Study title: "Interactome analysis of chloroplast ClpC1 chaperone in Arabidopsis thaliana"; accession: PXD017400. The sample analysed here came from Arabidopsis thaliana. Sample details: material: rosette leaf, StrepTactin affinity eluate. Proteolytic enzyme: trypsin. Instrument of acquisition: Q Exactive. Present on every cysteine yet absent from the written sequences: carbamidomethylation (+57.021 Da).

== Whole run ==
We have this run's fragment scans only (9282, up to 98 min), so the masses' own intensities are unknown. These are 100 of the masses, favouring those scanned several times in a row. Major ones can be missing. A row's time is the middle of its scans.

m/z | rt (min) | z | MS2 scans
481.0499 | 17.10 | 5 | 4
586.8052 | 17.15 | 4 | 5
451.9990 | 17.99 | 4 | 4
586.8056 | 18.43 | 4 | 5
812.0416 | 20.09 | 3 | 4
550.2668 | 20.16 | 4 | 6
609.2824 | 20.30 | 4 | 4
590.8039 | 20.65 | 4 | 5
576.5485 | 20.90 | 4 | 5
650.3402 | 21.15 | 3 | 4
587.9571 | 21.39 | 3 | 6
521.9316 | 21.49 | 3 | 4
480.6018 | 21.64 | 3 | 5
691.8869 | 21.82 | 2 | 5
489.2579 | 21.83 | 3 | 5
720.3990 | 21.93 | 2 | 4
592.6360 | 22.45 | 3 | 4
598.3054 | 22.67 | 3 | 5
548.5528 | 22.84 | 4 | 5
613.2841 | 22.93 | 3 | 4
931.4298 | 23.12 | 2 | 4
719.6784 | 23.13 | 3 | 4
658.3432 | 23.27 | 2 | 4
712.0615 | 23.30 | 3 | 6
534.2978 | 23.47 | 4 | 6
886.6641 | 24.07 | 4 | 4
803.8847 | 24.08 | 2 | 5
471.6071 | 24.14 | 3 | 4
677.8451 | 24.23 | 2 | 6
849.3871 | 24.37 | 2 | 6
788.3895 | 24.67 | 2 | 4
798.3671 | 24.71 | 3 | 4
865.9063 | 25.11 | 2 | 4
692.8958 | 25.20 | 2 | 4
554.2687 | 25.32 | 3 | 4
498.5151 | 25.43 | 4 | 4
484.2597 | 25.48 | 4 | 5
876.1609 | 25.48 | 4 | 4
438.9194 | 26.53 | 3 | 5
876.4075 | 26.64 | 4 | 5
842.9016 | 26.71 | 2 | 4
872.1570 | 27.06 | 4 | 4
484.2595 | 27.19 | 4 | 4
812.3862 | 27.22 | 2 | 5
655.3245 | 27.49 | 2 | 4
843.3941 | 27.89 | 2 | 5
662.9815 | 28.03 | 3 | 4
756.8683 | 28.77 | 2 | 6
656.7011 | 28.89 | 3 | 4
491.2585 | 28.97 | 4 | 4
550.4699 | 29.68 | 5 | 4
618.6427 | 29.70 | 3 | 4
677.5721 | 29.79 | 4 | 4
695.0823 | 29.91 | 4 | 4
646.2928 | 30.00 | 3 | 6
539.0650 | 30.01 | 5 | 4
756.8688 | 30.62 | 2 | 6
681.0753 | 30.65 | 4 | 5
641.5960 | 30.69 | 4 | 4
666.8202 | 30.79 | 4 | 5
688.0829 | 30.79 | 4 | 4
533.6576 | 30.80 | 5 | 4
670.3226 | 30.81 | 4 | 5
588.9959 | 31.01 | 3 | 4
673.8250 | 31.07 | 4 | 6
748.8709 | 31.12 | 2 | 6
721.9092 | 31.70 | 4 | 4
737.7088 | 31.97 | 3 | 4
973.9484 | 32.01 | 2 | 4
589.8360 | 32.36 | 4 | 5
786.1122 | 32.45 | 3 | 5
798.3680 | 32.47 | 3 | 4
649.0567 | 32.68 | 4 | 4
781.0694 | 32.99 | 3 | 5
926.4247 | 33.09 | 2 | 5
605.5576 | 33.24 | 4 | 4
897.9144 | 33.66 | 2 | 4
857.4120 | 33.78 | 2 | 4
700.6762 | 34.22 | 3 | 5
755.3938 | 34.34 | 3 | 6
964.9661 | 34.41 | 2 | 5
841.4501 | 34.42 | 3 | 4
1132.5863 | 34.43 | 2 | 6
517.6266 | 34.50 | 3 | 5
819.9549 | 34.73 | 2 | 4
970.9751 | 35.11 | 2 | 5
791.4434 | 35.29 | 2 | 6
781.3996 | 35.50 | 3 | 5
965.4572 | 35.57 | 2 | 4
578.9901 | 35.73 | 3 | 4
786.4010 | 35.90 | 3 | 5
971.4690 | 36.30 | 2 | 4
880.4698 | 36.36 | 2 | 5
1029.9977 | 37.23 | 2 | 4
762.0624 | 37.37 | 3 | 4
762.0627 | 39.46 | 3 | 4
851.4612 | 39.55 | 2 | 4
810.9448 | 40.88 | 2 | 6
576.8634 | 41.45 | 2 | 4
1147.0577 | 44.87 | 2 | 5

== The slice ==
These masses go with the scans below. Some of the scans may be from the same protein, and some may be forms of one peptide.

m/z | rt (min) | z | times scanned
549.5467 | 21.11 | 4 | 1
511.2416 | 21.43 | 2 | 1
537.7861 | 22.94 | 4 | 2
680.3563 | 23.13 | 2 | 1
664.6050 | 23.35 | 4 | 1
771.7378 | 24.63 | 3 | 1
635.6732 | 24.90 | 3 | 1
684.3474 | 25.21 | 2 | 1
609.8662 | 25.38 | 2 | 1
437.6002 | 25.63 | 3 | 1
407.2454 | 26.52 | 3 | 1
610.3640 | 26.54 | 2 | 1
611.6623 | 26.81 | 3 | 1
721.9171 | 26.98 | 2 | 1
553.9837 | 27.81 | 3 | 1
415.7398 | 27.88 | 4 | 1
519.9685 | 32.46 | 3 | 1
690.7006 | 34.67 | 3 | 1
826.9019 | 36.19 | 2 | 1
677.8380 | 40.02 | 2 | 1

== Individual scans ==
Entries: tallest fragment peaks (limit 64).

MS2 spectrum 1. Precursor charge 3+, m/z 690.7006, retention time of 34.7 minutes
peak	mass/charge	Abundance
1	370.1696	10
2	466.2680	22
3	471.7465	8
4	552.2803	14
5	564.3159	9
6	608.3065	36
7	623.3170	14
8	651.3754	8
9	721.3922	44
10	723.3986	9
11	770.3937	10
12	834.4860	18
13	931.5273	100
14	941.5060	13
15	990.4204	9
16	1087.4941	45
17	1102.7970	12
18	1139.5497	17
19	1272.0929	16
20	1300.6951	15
Top hit: FAFEKFPGSQPLLTTQMK (90%)
Explained peaks: 370.1696 internal-PGSQ, 466.2680 y8^2, 552.2803 internal-FEKF, 608.3065 y5, 623.3170 b5, 721.3922 y6, 770.3937 b6, 834.4860 y7, 931.5273 y8, 1139.5497 b10, 1300.6951 y12

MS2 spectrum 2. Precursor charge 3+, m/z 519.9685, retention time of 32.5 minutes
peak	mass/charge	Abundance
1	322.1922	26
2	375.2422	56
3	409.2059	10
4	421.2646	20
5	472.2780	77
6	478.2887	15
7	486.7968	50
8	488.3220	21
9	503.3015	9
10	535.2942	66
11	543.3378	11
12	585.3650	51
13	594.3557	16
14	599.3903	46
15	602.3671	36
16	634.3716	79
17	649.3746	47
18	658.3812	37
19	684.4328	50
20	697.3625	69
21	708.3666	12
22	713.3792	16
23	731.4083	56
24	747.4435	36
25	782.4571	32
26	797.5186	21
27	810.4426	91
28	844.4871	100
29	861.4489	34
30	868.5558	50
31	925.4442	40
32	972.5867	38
Top hit: ELETLKLENLSLR (99%)
Explained peaks: 375.2422 y3, 472.2780 internal-ETLK, 478.2887 y8-NH3^2, 486.7968 y8^2, 488.3220 y4, 543.3378 y9^2, 602.3671 y5, 649.3746 y11-H2O^2, 658.3812 y11^2, 731.4083 y6, 844.4871 y7, 972.5867 y8

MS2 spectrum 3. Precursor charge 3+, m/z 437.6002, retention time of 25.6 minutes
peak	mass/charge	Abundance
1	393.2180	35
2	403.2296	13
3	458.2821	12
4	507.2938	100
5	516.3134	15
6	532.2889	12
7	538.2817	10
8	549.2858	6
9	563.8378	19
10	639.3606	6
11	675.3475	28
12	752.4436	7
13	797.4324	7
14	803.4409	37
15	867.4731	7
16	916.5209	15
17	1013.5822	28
Top hit: LALPIKHYLDK (99%)
Explained peaks: 393.2180 y6-H2O^2, 507.2938 y8^2, 538.2817 y4, 563.8378 y9^2, 639.3606 internal-PIKHY, 675.3475 y5, 752.4436 internal-PIKHYL, 803.4409 y6, 916.5209 y7, 1013.5822 y8

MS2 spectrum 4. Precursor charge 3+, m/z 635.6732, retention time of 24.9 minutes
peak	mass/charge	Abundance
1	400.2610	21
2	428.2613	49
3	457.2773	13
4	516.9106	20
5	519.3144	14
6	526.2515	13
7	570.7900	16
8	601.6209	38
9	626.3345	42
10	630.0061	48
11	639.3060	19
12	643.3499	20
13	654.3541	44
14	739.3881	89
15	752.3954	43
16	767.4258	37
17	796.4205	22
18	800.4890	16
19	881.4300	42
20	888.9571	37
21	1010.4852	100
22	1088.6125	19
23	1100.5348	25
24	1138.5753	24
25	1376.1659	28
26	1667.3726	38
Top hit: KGEIPELKEELNSQYK (99%)
Explained peaks: 626.3345 y10^2, 630.0061 precursor-NH3^3, 639.3060 y5, 654.3541 b6, 739.3881 y12^2, 752.3954 y6, 767.4258 b7, 881.4300 y7, 888.9571 y15^2, 1010.4852 y8, 1138.5753 y9

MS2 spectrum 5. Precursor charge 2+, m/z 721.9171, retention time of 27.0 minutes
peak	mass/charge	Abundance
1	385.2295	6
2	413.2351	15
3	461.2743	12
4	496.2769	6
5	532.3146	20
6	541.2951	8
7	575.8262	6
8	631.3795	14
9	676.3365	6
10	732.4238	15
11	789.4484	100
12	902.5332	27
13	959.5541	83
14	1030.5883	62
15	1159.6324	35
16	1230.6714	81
Top hit: LVAEAGIGTVASGVAK (99%)
Explained peaks: 413.2351 b4, 461.2743 y5, 532.3146 y6, 541.2951 b6, 631.3795 y7, 732.4238 y8, 789.4484 y9, 902.5332 y10, 959.5541 y11, 1030.5883 y12, 1159.6324 y13, 1230.6714 y14

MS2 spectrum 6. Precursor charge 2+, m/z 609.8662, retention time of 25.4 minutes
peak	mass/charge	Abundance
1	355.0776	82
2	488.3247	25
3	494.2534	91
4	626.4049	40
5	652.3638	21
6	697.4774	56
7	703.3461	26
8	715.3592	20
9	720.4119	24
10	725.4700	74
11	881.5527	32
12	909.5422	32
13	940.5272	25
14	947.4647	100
Top hit: RISLGVVPSYK (90%)
Explained peaks: 494.2534 y4, 626.4049 b6, 725.4700 b7, 881.5527 a9, 909.5422 b9

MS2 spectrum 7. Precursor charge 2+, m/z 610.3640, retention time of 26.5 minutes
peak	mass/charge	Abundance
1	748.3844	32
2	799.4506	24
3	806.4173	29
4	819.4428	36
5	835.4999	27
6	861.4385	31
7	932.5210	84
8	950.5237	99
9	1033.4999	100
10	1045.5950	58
Top hit: LRDYSIAIIR (99%)
Explained peaks: 748.3844 b6, 819.4428 b7, 835.4999 y7, 932.5210 b8, 950.5237 y8, 1045.5950 b9

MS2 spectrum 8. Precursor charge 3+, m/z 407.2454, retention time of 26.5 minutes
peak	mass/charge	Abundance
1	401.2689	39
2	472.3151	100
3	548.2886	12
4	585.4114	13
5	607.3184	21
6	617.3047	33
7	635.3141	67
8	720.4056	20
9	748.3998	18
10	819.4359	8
Top hit: LRDYSIAIIR (90%)
Explained peaks: 472.3151 y4, 548.2886 b4, 585.4114 y5, 607.3184 a5, 617.3047 b5-H2O, 635.3141 b5, 720.4056 a6, 748.3998 b6, 819.4359 b7

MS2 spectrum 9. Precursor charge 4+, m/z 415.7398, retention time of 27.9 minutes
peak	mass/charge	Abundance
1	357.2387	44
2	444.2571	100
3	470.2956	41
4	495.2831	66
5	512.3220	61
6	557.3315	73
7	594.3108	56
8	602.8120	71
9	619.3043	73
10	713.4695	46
Top hit: SLKDLNFEKEVIPK (90%)
Explained peaks: 470.2956 internal-LKDL, 495.2831 y8^2, 557.3315 b5, 594.3108 b10-NH3^2, 602.8120 b10^2, 713.4695 y6

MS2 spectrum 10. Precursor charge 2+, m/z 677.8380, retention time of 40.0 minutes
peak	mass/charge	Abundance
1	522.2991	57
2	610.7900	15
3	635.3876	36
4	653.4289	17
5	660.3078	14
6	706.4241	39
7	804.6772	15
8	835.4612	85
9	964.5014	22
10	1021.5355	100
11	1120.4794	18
Top hit: EGFGEEAISLFR (99%)
Explained peaks: 522.2991 y4, 635.3876 y5, 706.4241 y6, 835.4612 y7, 964.5014 y8, 1021.5355 y9

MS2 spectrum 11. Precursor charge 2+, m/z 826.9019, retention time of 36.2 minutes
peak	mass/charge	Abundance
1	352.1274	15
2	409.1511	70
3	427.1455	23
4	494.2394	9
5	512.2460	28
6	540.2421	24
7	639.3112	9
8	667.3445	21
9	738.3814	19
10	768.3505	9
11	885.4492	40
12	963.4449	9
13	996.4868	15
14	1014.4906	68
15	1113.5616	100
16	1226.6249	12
Top hit: [Gln->pyro-Glu]-QGNSGIVEFAYQQTK (90%)
Explained peaks: 352.1274 b4-H2O, 409.1511 b5-H2O, 512.2460 a6, 540.2421 b6, 639.3112 b7, 667.3445 y5, 738.3814 y6, 768.3505 b8, 885.4492 y7, 996.4868 y8-H2O, 1014.4906 y8, 1113.5616 y9

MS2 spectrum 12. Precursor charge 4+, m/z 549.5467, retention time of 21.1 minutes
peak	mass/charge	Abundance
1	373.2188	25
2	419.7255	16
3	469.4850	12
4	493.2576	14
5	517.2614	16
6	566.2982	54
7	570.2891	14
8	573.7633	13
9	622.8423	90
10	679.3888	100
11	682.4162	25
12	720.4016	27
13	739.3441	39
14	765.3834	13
Top hit: HLGDTSQVLLVTNDRENKR (60%)
Explained peaks: 566.2982 y9^2, 622.8423 y10^2, 679.3888 y11^2, 720.4016 y12-NH3^2, 739.3441 b7

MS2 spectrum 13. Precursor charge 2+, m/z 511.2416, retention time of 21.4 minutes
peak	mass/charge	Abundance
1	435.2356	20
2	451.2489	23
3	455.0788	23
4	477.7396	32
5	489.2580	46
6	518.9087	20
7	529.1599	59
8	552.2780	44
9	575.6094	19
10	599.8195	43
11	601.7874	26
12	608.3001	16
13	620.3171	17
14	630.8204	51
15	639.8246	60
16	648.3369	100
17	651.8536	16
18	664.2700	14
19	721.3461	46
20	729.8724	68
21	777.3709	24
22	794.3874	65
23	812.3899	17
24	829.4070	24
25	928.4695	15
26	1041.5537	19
Top hit: no peptide assigned

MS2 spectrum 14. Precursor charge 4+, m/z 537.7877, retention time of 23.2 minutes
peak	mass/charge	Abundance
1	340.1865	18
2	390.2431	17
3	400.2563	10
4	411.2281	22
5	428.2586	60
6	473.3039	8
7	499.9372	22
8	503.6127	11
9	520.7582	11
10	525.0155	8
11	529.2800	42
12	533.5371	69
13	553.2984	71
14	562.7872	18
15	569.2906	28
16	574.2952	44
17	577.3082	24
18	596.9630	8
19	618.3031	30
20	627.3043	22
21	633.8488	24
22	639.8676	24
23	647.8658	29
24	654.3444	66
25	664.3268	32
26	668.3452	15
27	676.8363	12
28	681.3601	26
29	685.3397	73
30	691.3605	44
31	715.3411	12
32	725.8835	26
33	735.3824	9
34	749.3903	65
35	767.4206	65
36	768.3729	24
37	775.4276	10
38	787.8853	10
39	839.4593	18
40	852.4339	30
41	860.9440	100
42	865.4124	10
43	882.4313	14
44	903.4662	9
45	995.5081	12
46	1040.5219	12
Relative to scan 4, this peptide measures about 243.12 Da heavier. Recurring here: scan 4's b6 and b7. Shifted by that mass, divided by the ion's charge: that scan's y5 to 882.4313 (y7 here), y6 to 995.5081 (y8 here), y12^2 to 860.9440 (y14^2 here).
Top hit: KGEIPELKEELNSQYKDK (99%)
Explained peaks: 340.1865 internal-EIP, 400.2563 a4, 411.2281 b4-NH3, 428.2586 b4, 533.5371 precursor-NH3^4, 553.2984 y4, 562.7872 y9^2, 574.2952 y14^3, 577.3082 b10^2, 618.3031 y10-H2O^2, 627.3043 y10^2, 633.8488 b11^2, 654.3444 b6, 664.3268 y5-NH3, 681.3601 y5, 691.3605 y11^2, 725.8835 b13-NH3^2, 767.4206 b7, 852.4339 y14-NH3^2, 860.9440 y14^2, 865.4124 y7-NH3, 882.4313 y7, 995.5081 y8

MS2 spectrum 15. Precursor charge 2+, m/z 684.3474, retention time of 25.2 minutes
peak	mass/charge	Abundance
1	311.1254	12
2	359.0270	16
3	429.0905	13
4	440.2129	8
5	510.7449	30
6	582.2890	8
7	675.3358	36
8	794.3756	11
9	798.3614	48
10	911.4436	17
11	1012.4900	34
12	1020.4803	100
Top hit: QNLTISENSFSK (90%)
Explained peaks: 440.2129 b4-NH3, 582.2890 y5, 675.3358 precursor-H2O^2, 798.3614 y7, 911.4436 y8, 1012.4900 y9

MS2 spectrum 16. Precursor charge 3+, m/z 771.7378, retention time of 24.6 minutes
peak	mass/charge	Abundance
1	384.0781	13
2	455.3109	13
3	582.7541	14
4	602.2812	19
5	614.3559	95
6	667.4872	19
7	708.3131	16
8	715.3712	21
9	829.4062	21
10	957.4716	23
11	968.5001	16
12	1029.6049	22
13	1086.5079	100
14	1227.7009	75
Top hit: KEDTQLNAGEPTEEGIKNVIK (90%)
Explained peaks: 602.2812 b5, 614.3559 y11^2, 715.3712 b6, 829.4062 b7, 957.4716 b9, 1029.6049 y9, 1086.5079 b10, 1227.7009 y11

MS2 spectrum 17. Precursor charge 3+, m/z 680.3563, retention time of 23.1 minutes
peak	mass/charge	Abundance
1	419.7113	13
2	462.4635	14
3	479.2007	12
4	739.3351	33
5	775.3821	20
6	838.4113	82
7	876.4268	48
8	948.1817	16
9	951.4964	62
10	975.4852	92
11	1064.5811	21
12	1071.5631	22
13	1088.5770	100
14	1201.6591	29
Top hit: HLGDTSQVLLVTNDRENK (90%)
Explained peaks: 419.7113 b8^2, 739.3351 b7, 775.3821 y6, 838.4113 b8, 876.4268 y7, 951.4964 b9, 975.4852 y8, 1064.5811 b10, 1071.5631 y9-NH3, 1088.5770 y9, 1201.6591 y10

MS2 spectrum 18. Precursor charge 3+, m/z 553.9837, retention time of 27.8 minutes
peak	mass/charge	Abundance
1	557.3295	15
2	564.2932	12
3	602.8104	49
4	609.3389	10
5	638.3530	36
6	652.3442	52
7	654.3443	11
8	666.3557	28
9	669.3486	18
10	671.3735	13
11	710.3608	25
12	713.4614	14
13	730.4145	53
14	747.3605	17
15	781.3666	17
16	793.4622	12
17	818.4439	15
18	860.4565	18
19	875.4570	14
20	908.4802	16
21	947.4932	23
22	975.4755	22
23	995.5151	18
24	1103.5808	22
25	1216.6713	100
The same neutral mass as scan 9, in a different charge state and at about the same time. Recurring here: that scan's b5, b10^2 and y6.
Top hit: SLKDLNFEKEVIPK (99%)
Explained peaks: 557.3295 b5, 602.8104 b10^2, 652.3442 b11^2, 654.3443 b6-NH3, 666.3557 y11^2, 671.3735 b6, 713.4614 y6, 730.4145 y12^2, 818.4439 b7, 947.4932 b8, 1216.6713 y10

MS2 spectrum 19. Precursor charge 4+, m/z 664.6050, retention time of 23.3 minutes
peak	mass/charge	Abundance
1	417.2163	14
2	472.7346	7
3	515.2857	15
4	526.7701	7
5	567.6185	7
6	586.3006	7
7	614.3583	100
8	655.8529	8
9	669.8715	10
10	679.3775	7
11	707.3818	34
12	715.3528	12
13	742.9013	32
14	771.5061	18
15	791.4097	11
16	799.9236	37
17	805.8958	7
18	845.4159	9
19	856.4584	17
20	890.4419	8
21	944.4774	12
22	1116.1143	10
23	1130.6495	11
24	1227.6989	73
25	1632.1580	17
Relative to scan 16, the neutral mass is about 342.20 Da heavier. The peaks in common include scan 16's y11 and y11^2. Moved by the same mass: scan 16's b5 to 944.4774 (b8 here).
Top hit: VDKKEDTQLNAGEPTEEGIKNVIK (90%)
Explained peaks: 472.7346 b8^2, 586.3006 b10^2, 614.3583 y11^2, 669.8715 y12-H2O^2, 707.3818 y13^2, 715.3528 b6, 742.9013 y14^2, 771.5061 y7, 791.4097 y15-NH3^2, 799.9236 y15^2, 856.4584 y16^2, 944.4774 b8, 1130.6495 y10, 1227.6989 y11

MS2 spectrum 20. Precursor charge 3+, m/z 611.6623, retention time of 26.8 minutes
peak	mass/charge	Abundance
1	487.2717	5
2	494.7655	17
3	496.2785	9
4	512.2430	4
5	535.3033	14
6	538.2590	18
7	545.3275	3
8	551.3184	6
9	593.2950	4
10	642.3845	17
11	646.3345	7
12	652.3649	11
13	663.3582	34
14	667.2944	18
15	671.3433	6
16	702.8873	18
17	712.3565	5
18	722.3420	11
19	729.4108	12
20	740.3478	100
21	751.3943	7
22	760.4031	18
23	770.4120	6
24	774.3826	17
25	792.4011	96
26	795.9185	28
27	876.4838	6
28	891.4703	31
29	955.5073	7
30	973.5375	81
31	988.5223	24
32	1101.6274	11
Top hit: ELADTTTKPFSPEIVGK (99%)
Explained peaks: 487.2717 y9^2, 496.2785 internal-PEIVG, 512.2430 b5-H2O, 545.3275 y5, 551.3184 y10^2, 642.3845 y6, 652.3649 y12^2, 671.3433 internal-PFSPEI, 702.8873 y13^2, 729.4108 y7, 751.3943 y14-H2O^2, 760.4031 y14^2, 795.9185 y15^2, 876.4838 y8, 955.5073 y9-H2O, 973.5375 y9, 1101.6274 y10

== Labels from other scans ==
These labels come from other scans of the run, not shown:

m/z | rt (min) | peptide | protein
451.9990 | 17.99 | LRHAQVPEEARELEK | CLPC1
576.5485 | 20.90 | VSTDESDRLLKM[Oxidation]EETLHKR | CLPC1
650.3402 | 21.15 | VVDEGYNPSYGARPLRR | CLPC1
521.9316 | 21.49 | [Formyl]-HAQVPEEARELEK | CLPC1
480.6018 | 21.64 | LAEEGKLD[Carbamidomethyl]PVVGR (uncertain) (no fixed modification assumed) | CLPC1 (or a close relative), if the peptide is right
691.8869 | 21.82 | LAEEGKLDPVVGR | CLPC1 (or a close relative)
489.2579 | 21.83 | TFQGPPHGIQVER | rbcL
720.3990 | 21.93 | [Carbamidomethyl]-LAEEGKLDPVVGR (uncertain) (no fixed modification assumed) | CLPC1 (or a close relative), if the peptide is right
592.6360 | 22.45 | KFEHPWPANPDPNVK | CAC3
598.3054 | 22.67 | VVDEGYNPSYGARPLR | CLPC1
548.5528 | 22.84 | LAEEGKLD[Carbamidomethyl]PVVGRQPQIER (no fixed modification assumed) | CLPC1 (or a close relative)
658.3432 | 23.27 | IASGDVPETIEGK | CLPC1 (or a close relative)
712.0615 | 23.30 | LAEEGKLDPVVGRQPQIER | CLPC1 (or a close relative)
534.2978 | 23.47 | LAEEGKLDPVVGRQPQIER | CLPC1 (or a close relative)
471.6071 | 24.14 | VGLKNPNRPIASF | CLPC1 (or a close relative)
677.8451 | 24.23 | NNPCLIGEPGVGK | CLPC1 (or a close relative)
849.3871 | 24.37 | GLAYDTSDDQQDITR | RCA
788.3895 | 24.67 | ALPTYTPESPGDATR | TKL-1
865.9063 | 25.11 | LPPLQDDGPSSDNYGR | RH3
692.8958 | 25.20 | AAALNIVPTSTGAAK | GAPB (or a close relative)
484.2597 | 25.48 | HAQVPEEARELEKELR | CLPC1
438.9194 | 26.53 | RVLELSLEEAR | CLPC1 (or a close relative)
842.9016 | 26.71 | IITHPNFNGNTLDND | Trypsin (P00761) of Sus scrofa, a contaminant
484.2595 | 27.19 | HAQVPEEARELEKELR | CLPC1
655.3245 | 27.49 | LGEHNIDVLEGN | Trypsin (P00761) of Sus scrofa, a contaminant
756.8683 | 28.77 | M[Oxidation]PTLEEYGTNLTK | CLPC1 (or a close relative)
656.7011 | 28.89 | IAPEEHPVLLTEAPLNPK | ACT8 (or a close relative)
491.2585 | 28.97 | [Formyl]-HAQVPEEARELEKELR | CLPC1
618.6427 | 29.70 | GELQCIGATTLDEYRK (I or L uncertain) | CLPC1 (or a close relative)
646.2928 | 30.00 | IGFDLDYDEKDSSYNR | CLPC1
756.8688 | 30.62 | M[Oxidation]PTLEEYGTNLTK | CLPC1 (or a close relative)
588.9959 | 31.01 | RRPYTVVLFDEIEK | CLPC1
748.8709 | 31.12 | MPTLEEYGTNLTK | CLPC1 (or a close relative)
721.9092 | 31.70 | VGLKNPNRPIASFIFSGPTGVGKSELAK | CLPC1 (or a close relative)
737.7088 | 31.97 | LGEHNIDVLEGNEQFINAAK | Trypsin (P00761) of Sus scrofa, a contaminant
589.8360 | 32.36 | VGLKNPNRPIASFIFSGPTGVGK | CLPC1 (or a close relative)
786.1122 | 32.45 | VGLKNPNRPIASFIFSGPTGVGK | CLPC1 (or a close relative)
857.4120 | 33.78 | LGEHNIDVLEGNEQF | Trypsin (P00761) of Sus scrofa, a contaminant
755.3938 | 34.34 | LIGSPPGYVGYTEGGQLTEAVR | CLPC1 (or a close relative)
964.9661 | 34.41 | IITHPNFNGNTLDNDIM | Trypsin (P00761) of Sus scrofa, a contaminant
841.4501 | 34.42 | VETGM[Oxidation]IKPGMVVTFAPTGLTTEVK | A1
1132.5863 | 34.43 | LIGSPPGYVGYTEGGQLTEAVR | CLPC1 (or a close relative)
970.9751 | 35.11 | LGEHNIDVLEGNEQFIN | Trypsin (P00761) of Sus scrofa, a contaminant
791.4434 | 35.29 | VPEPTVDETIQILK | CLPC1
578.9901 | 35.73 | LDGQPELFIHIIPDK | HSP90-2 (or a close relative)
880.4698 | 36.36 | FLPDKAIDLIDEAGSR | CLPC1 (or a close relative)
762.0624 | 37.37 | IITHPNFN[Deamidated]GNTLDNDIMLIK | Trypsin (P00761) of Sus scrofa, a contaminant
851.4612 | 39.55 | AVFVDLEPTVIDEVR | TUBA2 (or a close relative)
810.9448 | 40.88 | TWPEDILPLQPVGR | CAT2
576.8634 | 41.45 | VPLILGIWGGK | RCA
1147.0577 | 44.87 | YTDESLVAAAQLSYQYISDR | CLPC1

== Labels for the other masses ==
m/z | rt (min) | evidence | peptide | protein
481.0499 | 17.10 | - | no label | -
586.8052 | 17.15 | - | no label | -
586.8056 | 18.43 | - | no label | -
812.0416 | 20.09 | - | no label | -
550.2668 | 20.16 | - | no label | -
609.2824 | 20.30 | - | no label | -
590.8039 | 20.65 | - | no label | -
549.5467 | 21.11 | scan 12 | HLGDTSQVLLVTNDRENKR (uncertain) | RRP44A, if the peptide is right
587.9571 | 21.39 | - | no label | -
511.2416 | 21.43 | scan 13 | no label | -
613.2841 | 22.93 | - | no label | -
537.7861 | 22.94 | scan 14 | KGEIPELKEELNSQYKDK | BETAB-AD (or a close relative)
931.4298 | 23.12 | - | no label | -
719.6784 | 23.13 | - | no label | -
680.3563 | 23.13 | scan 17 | HLGDTSQVLLVTNDRENK | RRP44A
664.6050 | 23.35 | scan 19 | VDKKEDTQLNAGEPTEEGIKNVIK | EX2
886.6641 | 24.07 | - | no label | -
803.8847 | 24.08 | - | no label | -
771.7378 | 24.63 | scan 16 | KEDTQLNAGEPTEEGIKNVIK | EX2
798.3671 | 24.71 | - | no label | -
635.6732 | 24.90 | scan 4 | KGEIPELKEELNSQYK | BETAB-AD (or a close relative)
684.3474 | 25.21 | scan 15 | QNLTISENSFSK | EX2
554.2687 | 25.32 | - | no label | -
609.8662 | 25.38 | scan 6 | RISLGVVPSYK | CARB
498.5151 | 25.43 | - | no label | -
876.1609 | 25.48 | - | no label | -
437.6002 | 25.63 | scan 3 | LALPIKHYLDK | CARB
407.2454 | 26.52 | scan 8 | LRDYSIAIIR | CARB
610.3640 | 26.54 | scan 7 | LRDYSIAIIR | CARB
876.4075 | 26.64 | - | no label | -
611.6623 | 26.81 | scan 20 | ELADTTTKPFSPEIVGK | CARB
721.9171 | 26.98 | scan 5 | LVAEAGIGTVASGVAK | GLU1
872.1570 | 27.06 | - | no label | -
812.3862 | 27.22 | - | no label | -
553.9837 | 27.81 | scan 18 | SLKDLNFEKEVIPK | CARB
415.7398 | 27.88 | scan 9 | SLKDLNFEKEVIPK | CARB
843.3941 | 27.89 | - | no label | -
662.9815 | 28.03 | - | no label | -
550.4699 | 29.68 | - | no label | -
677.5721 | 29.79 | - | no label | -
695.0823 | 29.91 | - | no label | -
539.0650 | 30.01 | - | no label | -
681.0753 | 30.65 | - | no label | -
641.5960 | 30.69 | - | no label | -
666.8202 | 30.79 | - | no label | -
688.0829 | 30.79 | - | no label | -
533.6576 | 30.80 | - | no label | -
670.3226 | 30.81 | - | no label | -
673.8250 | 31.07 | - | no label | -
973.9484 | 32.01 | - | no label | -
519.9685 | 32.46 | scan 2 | ELETLKLENLSLR | SS4
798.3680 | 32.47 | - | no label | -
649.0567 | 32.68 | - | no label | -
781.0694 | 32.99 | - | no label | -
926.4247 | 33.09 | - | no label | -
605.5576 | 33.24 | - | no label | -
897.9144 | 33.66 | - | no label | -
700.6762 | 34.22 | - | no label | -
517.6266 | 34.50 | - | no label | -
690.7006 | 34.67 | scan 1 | FAFEKFPGSQPLLTTQMK | CARB
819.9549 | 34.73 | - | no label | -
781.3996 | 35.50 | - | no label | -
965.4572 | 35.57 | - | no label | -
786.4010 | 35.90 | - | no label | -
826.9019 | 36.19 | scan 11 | [Gln->pyro-Glu]-QGNSGIVEFAYQQTK | At1g62020
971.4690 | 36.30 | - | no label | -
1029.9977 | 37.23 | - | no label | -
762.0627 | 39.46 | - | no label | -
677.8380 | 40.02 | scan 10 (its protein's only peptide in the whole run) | EGFGEEAISLFR | PCMP-A2 (rests on one peptide)

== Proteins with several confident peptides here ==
- Scans 1, 3, 6, 7, 8, 9, 18 and 20: 6 peptides of Carbamoyl phosphate synthase arginine-specific large chain, chloroplastic (CARB, Q42601). These scans cover residues 78-94, 356-365, 453-470, 608-618, 740-750 and 978-991 of its 1187 residues.
- Scans 4 and 14: 2 peptides of Beta-adaptin-like protein B (BETAB-AD, Q9SUS3). These scans cover residues 14-31 of its 894 residues. Each could also come from a close relative.
- Scans 15, 16 and 19: 3 peptides of Protein EXECUTER 2, chloroplastic (EX2, Q94AT5). These scans cover residues 243-254 and 278-301 of its 651 residues.